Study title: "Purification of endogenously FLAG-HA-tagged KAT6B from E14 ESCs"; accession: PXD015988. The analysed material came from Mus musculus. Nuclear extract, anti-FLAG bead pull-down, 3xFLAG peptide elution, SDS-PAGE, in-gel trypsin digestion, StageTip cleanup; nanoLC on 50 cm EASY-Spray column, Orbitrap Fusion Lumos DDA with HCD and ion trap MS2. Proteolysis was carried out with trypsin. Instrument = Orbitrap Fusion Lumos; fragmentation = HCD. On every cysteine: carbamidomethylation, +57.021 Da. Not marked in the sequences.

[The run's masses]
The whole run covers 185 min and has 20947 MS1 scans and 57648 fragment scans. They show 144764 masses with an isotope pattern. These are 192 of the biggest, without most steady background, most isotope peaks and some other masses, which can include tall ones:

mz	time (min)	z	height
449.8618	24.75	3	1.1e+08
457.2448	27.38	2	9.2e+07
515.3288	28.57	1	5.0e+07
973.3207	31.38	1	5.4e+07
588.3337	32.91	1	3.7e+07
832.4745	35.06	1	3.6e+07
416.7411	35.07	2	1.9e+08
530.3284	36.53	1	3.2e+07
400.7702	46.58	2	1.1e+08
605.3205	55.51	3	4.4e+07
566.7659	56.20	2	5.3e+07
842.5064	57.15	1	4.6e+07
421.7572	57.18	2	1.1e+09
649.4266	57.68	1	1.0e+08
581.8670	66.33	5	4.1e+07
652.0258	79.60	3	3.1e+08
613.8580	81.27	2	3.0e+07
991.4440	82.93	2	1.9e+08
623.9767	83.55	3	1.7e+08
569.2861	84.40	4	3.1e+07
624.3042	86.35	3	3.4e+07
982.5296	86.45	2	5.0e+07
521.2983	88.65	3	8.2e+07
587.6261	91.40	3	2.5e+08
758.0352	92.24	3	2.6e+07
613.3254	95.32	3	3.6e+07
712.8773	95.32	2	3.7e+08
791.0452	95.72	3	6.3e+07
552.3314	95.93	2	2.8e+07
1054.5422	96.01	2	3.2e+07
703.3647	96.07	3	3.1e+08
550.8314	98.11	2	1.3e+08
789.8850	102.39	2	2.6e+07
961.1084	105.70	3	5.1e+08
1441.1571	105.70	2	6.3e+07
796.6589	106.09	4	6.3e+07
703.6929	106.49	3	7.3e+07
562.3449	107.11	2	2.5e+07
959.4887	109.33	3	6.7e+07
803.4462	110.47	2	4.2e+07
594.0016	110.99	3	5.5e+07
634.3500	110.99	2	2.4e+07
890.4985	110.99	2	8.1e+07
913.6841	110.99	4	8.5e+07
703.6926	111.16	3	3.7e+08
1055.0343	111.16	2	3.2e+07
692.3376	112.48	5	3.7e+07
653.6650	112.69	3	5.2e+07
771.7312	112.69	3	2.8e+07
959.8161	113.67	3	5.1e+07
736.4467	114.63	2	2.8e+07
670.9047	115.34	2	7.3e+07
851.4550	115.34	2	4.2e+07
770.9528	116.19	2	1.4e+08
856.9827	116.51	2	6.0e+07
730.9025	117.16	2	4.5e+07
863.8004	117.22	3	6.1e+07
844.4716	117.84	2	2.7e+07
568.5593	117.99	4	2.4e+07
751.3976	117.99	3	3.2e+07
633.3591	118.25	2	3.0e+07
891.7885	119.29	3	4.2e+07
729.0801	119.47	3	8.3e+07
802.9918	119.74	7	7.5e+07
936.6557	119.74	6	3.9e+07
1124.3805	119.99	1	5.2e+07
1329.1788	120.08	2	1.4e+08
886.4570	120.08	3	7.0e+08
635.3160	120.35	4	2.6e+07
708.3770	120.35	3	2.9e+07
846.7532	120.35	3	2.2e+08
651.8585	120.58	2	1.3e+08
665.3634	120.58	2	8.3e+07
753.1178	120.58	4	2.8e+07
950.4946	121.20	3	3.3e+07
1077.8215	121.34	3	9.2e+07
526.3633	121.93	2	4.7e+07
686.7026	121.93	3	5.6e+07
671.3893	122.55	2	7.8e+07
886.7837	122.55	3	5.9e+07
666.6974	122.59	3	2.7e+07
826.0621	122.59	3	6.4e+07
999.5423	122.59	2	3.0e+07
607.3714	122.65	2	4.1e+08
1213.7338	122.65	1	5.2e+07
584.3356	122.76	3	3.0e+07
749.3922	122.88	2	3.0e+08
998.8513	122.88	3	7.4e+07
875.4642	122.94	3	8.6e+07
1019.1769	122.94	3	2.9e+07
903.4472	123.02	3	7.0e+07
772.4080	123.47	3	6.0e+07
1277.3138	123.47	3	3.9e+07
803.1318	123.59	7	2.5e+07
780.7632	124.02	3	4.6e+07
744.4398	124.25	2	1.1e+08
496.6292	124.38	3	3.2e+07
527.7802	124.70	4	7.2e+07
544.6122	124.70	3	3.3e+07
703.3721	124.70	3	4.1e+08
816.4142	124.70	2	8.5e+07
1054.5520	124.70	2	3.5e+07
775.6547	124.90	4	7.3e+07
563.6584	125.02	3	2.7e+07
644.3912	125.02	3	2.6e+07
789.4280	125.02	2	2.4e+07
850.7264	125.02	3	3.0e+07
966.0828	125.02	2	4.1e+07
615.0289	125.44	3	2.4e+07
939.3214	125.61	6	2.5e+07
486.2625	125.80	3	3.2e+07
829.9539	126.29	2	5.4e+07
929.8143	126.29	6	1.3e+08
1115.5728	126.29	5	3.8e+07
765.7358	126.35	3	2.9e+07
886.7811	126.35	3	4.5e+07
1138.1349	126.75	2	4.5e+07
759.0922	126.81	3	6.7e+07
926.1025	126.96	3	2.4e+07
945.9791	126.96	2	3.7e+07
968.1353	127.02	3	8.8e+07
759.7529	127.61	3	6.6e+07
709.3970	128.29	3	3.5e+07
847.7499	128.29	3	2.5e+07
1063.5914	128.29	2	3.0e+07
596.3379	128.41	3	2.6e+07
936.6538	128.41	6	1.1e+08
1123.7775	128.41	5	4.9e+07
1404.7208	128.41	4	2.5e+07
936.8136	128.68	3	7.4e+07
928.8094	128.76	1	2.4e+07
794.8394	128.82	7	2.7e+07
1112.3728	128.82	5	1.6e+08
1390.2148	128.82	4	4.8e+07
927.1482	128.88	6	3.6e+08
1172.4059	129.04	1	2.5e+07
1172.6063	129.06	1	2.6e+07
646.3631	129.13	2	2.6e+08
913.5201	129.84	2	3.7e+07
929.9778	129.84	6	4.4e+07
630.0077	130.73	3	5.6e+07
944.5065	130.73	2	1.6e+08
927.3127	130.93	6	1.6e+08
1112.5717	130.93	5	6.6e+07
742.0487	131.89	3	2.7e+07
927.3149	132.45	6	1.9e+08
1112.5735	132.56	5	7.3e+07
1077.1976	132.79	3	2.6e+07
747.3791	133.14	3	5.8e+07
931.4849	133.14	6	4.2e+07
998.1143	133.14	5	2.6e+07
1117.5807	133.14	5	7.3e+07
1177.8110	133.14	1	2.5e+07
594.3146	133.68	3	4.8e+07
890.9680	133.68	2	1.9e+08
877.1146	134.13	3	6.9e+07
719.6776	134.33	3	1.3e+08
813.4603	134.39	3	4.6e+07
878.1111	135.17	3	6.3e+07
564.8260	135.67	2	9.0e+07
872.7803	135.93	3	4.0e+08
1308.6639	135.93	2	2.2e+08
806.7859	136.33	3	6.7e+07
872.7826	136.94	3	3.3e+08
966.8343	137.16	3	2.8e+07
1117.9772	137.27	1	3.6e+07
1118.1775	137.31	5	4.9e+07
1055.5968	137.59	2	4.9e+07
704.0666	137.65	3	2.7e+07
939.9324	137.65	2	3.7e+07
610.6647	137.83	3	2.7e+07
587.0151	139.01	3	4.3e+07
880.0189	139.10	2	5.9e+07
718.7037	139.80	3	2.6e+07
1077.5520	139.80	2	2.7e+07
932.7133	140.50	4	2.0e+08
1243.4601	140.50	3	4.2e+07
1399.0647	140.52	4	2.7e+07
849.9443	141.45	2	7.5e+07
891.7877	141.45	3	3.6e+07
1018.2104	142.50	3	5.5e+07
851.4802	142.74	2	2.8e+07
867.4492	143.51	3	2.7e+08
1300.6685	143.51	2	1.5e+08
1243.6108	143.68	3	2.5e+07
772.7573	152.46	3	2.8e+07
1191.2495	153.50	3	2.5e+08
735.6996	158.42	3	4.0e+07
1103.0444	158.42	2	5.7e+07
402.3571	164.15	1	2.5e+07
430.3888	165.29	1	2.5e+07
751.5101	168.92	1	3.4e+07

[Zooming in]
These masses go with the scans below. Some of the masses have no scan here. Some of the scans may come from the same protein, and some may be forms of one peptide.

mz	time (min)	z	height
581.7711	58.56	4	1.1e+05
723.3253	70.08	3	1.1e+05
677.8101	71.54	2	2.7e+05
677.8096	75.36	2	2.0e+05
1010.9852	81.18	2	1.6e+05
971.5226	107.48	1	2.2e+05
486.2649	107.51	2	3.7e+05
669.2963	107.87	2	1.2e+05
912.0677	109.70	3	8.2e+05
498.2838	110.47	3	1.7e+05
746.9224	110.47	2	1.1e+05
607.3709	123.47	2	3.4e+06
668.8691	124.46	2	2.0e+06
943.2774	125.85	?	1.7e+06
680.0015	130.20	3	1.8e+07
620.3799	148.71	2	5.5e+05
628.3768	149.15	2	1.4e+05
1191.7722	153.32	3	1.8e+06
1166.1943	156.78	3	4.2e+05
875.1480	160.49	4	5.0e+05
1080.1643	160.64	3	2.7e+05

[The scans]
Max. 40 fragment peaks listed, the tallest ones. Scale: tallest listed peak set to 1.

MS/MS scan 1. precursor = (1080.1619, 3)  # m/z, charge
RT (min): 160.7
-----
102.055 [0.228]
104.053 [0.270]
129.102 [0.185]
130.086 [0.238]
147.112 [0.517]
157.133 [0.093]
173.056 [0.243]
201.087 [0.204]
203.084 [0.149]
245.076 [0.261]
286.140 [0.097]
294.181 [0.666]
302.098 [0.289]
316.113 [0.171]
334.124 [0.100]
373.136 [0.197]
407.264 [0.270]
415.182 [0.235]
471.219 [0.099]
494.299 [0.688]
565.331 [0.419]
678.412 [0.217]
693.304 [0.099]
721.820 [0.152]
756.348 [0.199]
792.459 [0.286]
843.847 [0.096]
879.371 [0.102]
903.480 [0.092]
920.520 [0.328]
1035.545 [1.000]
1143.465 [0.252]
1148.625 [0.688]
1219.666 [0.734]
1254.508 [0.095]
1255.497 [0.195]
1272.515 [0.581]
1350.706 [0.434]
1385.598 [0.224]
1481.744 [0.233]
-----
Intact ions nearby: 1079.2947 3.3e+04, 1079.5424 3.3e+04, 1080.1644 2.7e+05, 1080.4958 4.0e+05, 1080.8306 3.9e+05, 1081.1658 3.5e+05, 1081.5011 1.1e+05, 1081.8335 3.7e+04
Top hit: ALGGVDNEEEEELGDEAMMALDQNLASLFK
Match confidence: almost certain, 99%
Labelled peaks: y(1) (147.11), y(2) (294.18), y(3) (407.26), y(4) (494.30), y(5) (565.33), y(6) (678.41), y(7) (792.46), y(8) (920.52), y(9) (1035.55), y(10) (1148.63), y(11) (1219.67), y(12) (1350.71), y(13) (1481.74), b(8) (756.35), b(11) (1143.47), b(12) (1272.52), b(13) (1385.60), y(1)-18 (129.10), y(1)-17 (130.09), y(8)-17 (903.48), b(12)-18 (1254.51), b(12)-17 (1255.50), a(2) (157.13), internal-GD (173.06), internal-EA (201.09), internal-AM (203.08), internal-DE (245.08), internal-LGD (286.14), internal-GDE (302.10), internal-DEA (316.11), internal-AMM (334.12), internal-NEE (373.14), internal-ELGD (415.18), internal-LDQN (471.22), imm. E (102.06), imm. M (104.05)

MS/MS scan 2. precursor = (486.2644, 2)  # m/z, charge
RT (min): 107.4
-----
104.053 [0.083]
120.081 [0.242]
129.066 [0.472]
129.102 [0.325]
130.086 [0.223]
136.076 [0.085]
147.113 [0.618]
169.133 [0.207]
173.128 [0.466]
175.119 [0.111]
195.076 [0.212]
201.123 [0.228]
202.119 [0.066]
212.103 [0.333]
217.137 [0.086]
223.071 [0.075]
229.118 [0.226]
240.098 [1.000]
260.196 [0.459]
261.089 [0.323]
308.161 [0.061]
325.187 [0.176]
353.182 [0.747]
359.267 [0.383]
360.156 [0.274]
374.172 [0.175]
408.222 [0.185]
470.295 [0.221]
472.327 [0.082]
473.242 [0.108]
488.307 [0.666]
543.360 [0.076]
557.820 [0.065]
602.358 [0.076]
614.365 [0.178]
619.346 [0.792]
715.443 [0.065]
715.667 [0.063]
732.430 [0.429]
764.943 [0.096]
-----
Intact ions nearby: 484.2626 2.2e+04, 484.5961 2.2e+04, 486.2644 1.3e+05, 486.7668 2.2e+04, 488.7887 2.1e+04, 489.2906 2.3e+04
Top hit: [Gln->pyro-Glu]-QQLMEVLK
Match confidence: almost certain, 99%
Labelled peaks: y(1) (147.11), y(2) (260.20), y(3) (359.27), y(4) (488.31), y(5) (619.35), y(6) (732.43), b(2) (240.10), b(3) (353.18), y(1)-18 (129.10), y(1)-17 (130.09), y(4)-18 (470.30), b(2)-17 (223.07), a(2) (212.10), a(3) (325.19), internal-EV-28 (201.12), internal-EV (229.12), internal-ME (261.09), internal-MEV (360.16), internal-LME (374.17), internal-LMEV (473.24), imm. M (104.05)

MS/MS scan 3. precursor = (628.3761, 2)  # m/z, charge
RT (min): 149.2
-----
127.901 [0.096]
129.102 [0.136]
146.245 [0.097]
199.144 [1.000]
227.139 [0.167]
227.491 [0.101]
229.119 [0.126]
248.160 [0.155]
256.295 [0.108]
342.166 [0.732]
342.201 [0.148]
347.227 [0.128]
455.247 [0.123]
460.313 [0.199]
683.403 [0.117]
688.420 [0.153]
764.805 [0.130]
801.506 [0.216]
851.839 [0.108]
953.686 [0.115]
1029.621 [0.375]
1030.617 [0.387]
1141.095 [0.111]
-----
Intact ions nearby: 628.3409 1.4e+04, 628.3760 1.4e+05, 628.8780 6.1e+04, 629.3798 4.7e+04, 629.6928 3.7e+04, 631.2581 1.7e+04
Top hit: [Acetyl]-ALDLIEVLVTK
Match confidence: more likely than not, 80%
Labelled peaks: y(2) (248.16), y(3) (347.23), y(4) (460.31), y(6) (688.42), y(7) (801.51), y(9) (1029.62), b(2) (227.14), b(3) (342.17), b(4) (455.25), y(1)-18 (129.10), a(2) (199.14), internal-LD (229.12), internal-LDL (342.20), y(9) isotope (1030.62)

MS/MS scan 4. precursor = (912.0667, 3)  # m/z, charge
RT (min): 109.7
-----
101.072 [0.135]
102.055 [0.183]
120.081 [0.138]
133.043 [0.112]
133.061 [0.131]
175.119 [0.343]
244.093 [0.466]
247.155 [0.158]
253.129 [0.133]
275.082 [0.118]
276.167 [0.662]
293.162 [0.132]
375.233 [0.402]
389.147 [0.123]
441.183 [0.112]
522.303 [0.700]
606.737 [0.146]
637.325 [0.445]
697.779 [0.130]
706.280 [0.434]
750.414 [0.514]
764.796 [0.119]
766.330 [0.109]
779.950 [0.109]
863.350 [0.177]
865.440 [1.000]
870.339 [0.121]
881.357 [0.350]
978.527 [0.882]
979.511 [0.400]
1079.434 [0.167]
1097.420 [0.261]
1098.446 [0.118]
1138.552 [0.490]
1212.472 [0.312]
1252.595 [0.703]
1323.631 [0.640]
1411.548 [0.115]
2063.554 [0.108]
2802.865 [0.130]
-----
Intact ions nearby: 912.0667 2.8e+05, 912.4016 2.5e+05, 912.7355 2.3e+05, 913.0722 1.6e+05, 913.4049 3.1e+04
Top hit: [Acetyl]-LHGADTEDSEDQAANCLDLDFVTR
Match confidence: about even, 60%
Labelled peaks: y(1) (175.12), y(2) (276.17), y(3) (375.23), y(4) (522.30), y(5) (637.33), y(6) (750.41), y(7) (865.44), y(8) (978.53), y(9) (1138.55), y(10) (1252.60), y(11) (1323.63), b(2) (293.16), b(7) (766.33), b(8) (881.36), b(8)^2 (441.18), b(10) (1097.42), b(11) (1212.47), b(11)^2 (606.74), b(13) (1411.55), b(13)^2 (706.28), b(8)-18 (863.35), b(10)-18 (1079.43), b(13)-17^2 (697.78), b(16)-17^2 (870.34), b(20)-17^2 (1098.45), internal-DQ (244.09), internal-NC (275.08), internal-CLD (389.15), imm. Q (101.07), imm. E (102.06), imm. F (120.08), imm. C(cam) (133.04)

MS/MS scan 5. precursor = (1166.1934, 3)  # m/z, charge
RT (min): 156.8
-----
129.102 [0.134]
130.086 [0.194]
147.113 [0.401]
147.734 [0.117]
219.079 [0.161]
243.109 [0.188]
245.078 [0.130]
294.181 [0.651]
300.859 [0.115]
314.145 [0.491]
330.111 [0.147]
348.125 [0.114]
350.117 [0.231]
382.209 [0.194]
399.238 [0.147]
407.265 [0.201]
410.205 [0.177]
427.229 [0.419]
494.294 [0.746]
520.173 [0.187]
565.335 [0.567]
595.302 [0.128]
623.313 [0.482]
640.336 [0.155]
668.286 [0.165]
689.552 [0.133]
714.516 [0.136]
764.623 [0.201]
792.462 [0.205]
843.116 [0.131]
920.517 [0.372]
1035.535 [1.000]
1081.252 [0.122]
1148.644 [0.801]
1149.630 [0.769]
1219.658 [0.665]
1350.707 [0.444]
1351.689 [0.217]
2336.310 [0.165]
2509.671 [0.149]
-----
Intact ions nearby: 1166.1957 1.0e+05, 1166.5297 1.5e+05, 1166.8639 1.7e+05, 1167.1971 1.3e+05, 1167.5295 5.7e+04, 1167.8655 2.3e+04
Relative to scan 1, the neutral mass is about 258.09 Da heavier. Shared peaks include that scan's y(3), y(4), y(5), y(7), y(8), y(9), y(11) and y(12).
Top hit: AGNALGGVDNEEEEELGDEAM[Oxidation]MALDQNLASLFK
Match confidence: highly likely, 90%
Labelled peaks: y(1) (147.11), y(2) (294.18), y(3) (407.27), y(4) (494.29), y(5) (565.34), y(7) (792.46), y(8) (920.52), y(9) (1035.54), y(11) (1219.66), y(12) (1350.71), b(3) (243.11), b(4) (314.15), b(5) (427.23), b(8) (640.34), y(1)-18 (129.10), y(1)-17 (130.09), b(5)-17 (410.21), b(8)-17 (623.31), internal-AM[Oxidation] (219.08), internal-DE (245.08), internal-AM[Oxidation]M (350.12)

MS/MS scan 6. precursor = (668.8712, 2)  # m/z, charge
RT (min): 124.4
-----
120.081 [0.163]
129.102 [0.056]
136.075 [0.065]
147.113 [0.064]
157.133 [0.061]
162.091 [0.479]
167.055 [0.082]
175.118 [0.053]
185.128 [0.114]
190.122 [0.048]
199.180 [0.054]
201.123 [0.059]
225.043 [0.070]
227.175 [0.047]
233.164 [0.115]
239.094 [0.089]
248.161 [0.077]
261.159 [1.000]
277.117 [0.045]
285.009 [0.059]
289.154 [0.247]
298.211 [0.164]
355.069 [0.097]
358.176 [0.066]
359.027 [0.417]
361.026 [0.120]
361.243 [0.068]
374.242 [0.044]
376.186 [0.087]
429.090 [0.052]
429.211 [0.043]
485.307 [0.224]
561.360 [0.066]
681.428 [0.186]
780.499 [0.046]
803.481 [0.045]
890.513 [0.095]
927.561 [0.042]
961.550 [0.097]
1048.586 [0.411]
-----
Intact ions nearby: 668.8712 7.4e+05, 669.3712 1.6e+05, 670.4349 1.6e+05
Top hit: [Delta:H(2)C(2)]-VYSASLESLLTK
Match confidence: more likely than not, 70%
Labelled peaks: y(1) (147.11), y(2) (248.16), y(3) (361.24), y(5) (561.36), y(7) (803.48), y(8) (890.51), y(9) (961.55), y(10) (1048.59), b(2) (289.15), b(3) (376.19), y(1)-18 (129.10), b(3)-18 (358.18), b(4)-18 (429.21), a(2) (261.16), internal-LL-28 (199.18), internal-SL (201.12), internal-LL (227.18), imm. Y (136.08)

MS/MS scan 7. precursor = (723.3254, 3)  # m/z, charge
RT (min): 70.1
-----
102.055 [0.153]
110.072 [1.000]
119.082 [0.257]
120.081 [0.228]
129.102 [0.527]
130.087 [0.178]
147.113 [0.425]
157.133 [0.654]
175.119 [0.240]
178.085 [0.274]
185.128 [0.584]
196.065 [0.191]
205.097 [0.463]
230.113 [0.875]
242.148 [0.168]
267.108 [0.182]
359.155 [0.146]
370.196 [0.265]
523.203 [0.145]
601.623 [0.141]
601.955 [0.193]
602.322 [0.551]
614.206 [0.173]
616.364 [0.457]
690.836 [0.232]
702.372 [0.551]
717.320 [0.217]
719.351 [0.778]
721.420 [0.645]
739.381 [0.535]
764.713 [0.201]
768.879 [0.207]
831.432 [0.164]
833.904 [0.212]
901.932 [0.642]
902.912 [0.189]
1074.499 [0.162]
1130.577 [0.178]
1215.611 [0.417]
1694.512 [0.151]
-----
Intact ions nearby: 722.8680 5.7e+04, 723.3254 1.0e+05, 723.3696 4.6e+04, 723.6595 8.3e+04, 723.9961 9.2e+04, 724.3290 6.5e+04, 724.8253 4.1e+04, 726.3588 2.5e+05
Top hit: [Acetyl]-YCHEVGPCAEALHAQVER
Match confidence: less likely, 35%
Labelled peaks: y(1) (175.12), y(5) (602.32), y(6) (739.38), y(6)^2 (370.20), y(12)^2 (690.84), y(13)^2 (719.35), y(14)^2 (768.88), y(16)^2 (901.93), y(16)^3 (601.62), b(8)^2 (523.20), b(4)-18 (614.21), a(1) (178.09), parent-18^3 (717.32), imm. E (102.06), imm. H (110.07), y(16)^3 isotope (601.96)

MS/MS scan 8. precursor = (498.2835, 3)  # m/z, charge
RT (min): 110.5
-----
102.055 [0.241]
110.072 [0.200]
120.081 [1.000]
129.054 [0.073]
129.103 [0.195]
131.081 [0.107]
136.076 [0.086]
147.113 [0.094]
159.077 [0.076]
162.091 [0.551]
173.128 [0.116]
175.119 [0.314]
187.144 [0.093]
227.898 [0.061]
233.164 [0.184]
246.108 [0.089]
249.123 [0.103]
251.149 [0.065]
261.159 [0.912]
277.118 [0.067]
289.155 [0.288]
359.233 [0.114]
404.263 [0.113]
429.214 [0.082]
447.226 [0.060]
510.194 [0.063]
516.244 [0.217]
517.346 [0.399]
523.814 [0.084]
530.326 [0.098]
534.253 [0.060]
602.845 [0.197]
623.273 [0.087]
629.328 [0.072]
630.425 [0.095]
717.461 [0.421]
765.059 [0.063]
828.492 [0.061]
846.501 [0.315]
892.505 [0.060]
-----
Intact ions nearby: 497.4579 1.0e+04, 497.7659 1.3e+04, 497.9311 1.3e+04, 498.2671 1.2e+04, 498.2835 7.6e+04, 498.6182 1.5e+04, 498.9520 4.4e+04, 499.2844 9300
Top hit: [Delta:H(2)C(2)]-VYSASLESLLTKR
Match confidence: highly likely, 85%
Labelled peaks: y(1) (175.12), y(3) (404.26), y(4) (517.35), y(5) (630.43), y(6) (717.46), y(6)^2 (359.23), y(7) (846.50), y(9)^2 (523.81), y(11)^2 (602.85), b(2) (289.16), b(4) (447.23), b(5) (534.25), y(7)-18 (828.49), b(4)-18 (429.21), b(5)-18 (516.24), b(6)-18 (629.33), a(2) (261.16), internal-SA-28 (131.08), internal-SA (159.08), internal-SAS (246.11), imm. E (102.06), imm. Y (136.08)

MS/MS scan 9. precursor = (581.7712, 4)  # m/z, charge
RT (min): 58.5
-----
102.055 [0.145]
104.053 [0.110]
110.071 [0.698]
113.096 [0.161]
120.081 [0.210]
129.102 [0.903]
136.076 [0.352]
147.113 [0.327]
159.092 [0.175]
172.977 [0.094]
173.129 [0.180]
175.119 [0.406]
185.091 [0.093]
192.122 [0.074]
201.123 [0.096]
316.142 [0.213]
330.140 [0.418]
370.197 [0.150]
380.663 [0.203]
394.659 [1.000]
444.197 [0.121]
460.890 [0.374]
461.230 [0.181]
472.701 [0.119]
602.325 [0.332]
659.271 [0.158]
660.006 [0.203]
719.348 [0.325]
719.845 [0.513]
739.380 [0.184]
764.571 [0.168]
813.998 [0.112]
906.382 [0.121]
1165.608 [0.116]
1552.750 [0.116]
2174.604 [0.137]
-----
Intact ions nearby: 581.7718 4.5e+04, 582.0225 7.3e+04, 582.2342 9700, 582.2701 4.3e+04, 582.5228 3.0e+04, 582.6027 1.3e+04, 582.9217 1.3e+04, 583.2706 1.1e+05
Top hit: [Acetyl]-RYCHEVGPCAEALHAQVER
Match confidence: less likely, 35%
Labelled peaks: y(1) (175.12), y(5) (602.33), y(6) (739.38), y(6)^2 (370.20), y(12)^3 (460.89), y(13)^2 (719.35), b(4) (659.27), b(4)^2 (330.14), b(5)^2 (394.66), b(6)^2 (444.20), b(7)^2 (472.70), imm. E (102.06), imm. H (110.07), imm. Y (136.08), y(13)^2 isotope (719.85)

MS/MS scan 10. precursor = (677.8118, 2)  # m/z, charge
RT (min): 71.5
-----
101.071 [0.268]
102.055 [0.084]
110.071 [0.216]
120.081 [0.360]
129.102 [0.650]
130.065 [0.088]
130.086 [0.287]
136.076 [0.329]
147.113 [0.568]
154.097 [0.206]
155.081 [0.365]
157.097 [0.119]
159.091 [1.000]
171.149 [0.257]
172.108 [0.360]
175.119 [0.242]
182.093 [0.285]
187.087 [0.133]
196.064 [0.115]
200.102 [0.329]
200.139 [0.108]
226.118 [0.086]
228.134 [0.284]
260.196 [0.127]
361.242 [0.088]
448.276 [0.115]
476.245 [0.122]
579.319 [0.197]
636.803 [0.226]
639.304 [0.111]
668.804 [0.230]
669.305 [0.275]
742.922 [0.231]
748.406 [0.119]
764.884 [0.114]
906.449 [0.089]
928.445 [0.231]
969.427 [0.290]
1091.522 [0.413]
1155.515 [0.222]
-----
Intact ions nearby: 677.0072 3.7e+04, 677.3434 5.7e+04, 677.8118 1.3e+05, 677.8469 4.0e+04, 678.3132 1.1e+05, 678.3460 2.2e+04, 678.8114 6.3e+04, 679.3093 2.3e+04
Top hit: QAWDQM[Oxidation]MSTLK
Match confidence: highly likely, 95%
Labelled peaks: y(1) (147.11), y(2) (260.20), y(3) (361.24), y(4) (448.28), y(5) (579.32), y(8) (969.43), y(9) (1155.52), b(2) (200.10), y(1)-18 (129.10), y(1)-17 (130.09), y(9)-64 (1091.52), b(2)-18 (182.09), a(1) (101.07), a(2) (172.11), parent-18^2 (668.80), imm. W (159.09), parent-18^2 isotope (669.31)

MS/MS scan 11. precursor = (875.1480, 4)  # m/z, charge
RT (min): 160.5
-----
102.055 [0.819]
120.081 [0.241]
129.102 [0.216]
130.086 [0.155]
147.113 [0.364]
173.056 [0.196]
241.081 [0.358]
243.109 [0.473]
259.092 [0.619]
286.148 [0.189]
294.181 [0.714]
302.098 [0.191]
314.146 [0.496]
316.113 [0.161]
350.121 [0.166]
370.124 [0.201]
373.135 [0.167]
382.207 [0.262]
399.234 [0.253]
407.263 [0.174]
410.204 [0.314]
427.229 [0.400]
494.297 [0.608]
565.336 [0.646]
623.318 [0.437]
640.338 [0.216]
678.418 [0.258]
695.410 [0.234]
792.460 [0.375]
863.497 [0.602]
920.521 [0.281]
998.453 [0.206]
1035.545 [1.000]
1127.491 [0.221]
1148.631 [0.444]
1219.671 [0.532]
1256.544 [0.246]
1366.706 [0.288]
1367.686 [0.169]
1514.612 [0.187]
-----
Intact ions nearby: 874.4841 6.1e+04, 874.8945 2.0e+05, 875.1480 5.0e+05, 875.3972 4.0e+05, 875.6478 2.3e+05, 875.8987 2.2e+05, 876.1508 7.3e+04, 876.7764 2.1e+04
Top hit: AGNALGGVDNEEEEELGDEAMM[Oxidation]ALDQNLASLFK selected as M+1
Match confidence: highly likely, 85%
Alternatives: AGNALGGVDNEEEEELGDEAM[Oxidation]MALDQNLASLFK selected as M+1 [less likely, 10%]
The site of the modification is ambiguous.
Labelled peaks under the best match: y(1) (147.11), y(2) (294.18), y(3) (407.26), y(4) (494.30), y(5) (565.34), y(6) (678.42), y(7) (792.46), y(8) (920.52), y(9) (1035.55), y(10) (1148.63), y(11) (1219.67), y(12) (1366.71), b(3) (243.11), b(4) (314.15), b(5) (427.23), b(8) (640.34), b(11) (998.45), b(12) (1127.49), b(13) (1256.54), b(15) (1514.61), y(1)-18 (129.10), y(1)-17 (130.09), b(5)-17 (410.20), b(8)-17 (623.32), a(4) (286.15), a(5) (399.23), internal-GD (173.06), internal-EE-18 (241.08), internal-EE (259.09), internal-GDE (302.10), internal-DEA (316.11), internal-AMM[Oxidation] (350.12), internal-NEE (373.14), imm. E (102.06), imm. F (120.08)

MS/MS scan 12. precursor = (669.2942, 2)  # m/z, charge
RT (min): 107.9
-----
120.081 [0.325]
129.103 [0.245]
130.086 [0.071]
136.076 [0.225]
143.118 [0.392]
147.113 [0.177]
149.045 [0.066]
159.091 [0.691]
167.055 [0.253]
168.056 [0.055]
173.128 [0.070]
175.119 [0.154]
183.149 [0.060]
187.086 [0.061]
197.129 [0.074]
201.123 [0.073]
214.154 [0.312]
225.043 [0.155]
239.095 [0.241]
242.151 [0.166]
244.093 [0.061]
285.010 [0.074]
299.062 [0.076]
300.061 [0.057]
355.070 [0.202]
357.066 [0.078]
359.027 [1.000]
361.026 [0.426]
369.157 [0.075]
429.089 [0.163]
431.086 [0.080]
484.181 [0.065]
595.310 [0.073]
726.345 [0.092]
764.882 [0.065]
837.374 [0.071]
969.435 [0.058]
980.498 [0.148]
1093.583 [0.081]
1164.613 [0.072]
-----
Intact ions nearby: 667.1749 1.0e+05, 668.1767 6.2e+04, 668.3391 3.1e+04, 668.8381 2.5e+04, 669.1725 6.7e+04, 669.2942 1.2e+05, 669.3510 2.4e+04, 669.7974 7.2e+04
Top hit: [Gln->pyro-Glu]-QAWDQMM[Oxidation]STLK
Match confidence: highly likely, 95%
Labelled peaks: y(1) (147.11), y(5) (595.31), y(6) (726.35), y(8) (969.44), b(3) (369.16), b(4) (484.18), y(1)-18 (129.10), y(1)-17 (130.09), y(7)-17 (837.37), imm. W (159.09)

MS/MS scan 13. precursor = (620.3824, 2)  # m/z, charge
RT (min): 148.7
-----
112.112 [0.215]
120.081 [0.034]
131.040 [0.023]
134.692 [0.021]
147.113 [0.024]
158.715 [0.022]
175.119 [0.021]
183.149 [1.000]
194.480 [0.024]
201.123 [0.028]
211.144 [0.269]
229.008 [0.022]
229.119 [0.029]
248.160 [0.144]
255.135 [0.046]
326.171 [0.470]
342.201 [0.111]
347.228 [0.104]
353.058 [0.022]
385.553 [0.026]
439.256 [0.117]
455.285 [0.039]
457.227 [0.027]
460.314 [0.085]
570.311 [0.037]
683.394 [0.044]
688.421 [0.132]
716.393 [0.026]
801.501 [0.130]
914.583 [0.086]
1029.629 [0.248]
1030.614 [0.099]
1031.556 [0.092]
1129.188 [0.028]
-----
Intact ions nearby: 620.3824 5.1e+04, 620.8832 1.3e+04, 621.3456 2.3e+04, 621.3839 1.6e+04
Top hit: [Delta:H(2)C(2)]-ALDLIEVLVTK
Match confidence: highly likely, 85%
Labelled peaks: y(1) (147.11), y(2) (248.16), y(3) (347.23), y(4) (460.31), y(6) (688.42), y(7) (801.50), y(8) (914.58), y(9) (1029.63), b(2) (211.14), b(3) (326.17), b(4) (439.26), a(2) (183.15), internal-VT (201.12), internal-LD (229.12), internal-LDL (342.20), internal-LDLI (455.29)

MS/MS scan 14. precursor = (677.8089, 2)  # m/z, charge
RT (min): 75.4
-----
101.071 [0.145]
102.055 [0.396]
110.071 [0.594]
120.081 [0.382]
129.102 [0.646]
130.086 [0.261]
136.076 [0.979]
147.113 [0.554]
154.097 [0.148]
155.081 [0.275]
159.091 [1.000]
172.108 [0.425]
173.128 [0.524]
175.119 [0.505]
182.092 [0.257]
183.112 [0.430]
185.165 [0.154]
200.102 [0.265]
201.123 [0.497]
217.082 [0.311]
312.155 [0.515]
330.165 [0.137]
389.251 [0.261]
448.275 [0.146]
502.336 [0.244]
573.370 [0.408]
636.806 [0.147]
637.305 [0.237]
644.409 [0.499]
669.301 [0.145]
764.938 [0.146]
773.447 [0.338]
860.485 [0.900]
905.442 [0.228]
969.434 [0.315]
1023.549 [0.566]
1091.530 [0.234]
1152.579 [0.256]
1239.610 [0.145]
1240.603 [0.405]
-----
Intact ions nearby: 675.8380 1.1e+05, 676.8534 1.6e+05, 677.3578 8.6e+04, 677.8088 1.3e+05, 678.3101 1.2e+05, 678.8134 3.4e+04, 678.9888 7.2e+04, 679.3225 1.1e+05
The same precursor as scan 10, but 4 min later. Recurring here: that scan's b(2), y(1), y(4) and y(8).
Top hit: QAWDQM[Oxidation]MSTLK
Match confidence: about even, 55%
Alternatives: QAWDQMM[Oxidation]STLK [less likely, 35%]
The site of the modification is ambiguous.
Labelled peaks under the best match: y(1) (147.11), y(4) (448.28), y(8) (969.43), b(2) (200.10), y(1)-18 (129.10), y(1)-17 (130.09), y(8)-64 (905.44), b(2)-18 (182.09), a(1) (101.07), a(2) (172.11), parent-17^2 (669.30), imm. W (159.09)
Probable second peptide in the scan: ISEYSEAAITIR, 2+, precursor 676.86. Ions: y(1) (175.12), b(2) (201.12), b(3) (330.17), y(3) (389.25), y(4) (502.34), y(5) (573.37), y(6) (644.41), y(7) (773.45), y(8) (860.49), y(9) (1023.55)

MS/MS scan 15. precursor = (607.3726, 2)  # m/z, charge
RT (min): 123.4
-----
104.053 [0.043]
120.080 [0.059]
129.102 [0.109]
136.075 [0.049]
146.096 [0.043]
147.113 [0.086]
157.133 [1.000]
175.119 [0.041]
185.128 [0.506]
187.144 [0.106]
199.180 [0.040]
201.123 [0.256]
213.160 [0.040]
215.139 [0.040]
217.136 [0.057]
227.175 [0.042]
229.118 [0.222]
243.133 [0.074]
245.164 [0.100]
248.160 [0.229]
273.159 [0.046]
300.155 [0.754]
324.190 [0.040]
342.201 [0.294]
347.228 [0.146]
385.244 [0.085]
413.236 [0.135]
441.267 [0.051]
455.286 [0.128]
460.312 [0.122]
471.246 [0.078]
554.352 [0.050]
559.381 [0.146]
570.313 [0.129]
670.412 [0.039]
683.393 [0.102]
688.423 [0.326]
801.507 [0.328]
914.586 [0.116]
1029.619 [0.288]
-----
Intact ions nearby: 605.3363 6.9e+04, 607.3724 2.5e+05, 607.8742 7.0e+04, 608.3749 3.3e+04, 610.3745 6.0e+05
Relative to scan 13, this peptide measures about 26.02 Da lighter. The peaks in common include that scan's y(1), y(2), y(3), y(4), y(6), y(7), y(8) and y(9). Shifted by that mass: scan 13's b(2) to 185.13, b(3) to 300.16, b(4) to 413.24.
Top hit: ALDLIEVLVTK
Match confidence: almost certain, 99%
Labelled peaks: y(1) (147.11), y(2) (248.16), y(3) (347.23), y(4) (460.31), y(5) (559.38), y(6) (688.42), y(7) (801.51), y(8) (914.59), y(9) (1029.62), b(2) (185.13), b(3) (300.16), b(4) (413.24), y(1)-18 (129.10), y(6)-18 (670.41), a(2) (157.13), a(4) (385.24), internal-LI-28 (199.18), internal-VT (201.12), internal-VL (213.16), internal-IE-28 (215.14), internal-LI (227.18), internal-LD (229.12), internal-IE (243.13), internal-LDL (342.20), internal-EVLV (441.27), internal-LDLI (455.29), internal-DLIE (471.25)

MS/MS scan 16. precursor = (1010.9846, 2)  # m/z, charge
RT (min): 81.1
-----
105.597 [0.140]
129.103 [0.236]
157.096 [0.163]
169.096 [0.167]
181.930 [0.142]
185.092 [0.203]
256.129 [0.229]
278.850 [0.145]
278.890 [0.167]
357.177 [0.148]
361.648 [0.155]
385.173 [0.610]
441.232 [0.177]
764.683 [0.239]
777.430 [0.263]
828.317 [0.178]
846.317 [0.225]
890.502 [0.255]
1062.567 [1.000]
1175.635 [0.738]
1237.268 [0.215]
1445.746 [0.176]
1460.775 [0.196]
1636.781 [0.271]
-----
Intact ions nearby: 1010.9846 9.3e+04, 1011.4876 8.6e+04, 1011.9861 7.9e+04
Top hit: SPAESCDVLGDIQTCIKK
Match confidence: highly likely, 90%
Labelled peaks: y(6) (777.43), y(7) (890.50), y(9) (1062.57), y(10) (1175.64), y(14) (1636.78), b(2) (185.09), b(3) (256.13), b(4) (385.17), b(8) (846.32), y(1)-18 (129.10), b(8)-18 (828.32), a(2) (157.10), a(4) (357.18), internal-PA (169.10)

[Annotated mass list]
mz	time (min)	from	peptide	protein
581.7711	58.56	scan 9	[Acetyl]-RYCHEVGPCAEALHAQVER (only a guess)	Mybbp1a, if the peptide is right
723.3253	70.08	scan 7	[Acetyl]-YCHEVGPCAEALHAQVER (only a guess)	Mybbp1a, if the peptide is right
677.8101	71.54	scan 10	QAWDQM[Oxidation]MSTLK	Mybbp1a
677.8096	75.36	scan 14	QAWDQM[Oxidation]MSTLK (site uncertain)	Mybbp1a
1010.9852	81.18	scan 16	SPAESCDVLGDIQTCIKK	Mybbp1a
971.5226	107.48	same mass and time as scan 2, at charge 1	[Gln->pyro-Glu]-QQLMEVLK	Mybbp1a
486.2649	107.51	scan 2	[Gln->pyro-Glu]-QQLMEVLK	Mybbp1a
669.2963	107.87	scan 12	[Gln->pyro-Glu]-QAWDQMM[Oxidation]STLK	Mybbp1a
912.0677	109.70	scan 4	[Acetyl]-LHGADTEDSEDQAANCLDLDFVTR (uncertain)	Mybbp1a, if the peptide is right
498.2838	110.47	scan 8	[Delta:H(2)C(2)]-VYSASLESLLTKR	Mybbp1a
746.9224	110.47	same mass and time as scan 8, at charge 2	[Delta:H(2)C(2)]-VYSASLESLLTKR	Mybbp1a
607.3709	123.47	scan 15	ALDLIEVLVTK	Mybbp1a
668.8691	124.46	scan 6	[Delta:H(2)C(2)]-VYSASLESLLTK (uncertain)	Mybbp1a, if the peptide is right
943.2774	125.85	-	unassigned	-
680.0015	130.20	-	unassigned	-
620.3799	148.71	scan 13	[Delta:H(2)C(2)]-ALDLIEVLVTK	Mybbp1a
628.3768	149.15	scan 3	[Acetyl]-ALDLIEVLVTK (uncertain)	Mybbp1a, if the peptide is right
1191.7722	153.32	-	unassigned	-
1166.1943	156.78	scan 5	AGNALGGVDNEEEEELGDEAM[Oxidation]MALDQNLASLFK	Mybbp1a
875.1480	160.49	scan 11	AGNALGGVDNEEEEELGDEAMM[Oxidation]ALDQNLASLFK selected as M+1 (site uncertain)	Mybbp1a
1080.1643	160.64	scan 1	ALGGVDNEEEEELGDEAMMALDQNLASLFK	Mybbp1a

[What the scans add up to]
- Scans 1, 2, 5, 8, 10, 11, 12, 13, 14, 15 and 16: 7 peptides of Myb-binding protein 1A (Mybbp1a, Q7TPV4). These scans cover residues 569-579, 607-624, 757-797, 827-837 and 972-984 of its 1344 residues. Scans 3, 4, 6, 7 and 9 may belong here too.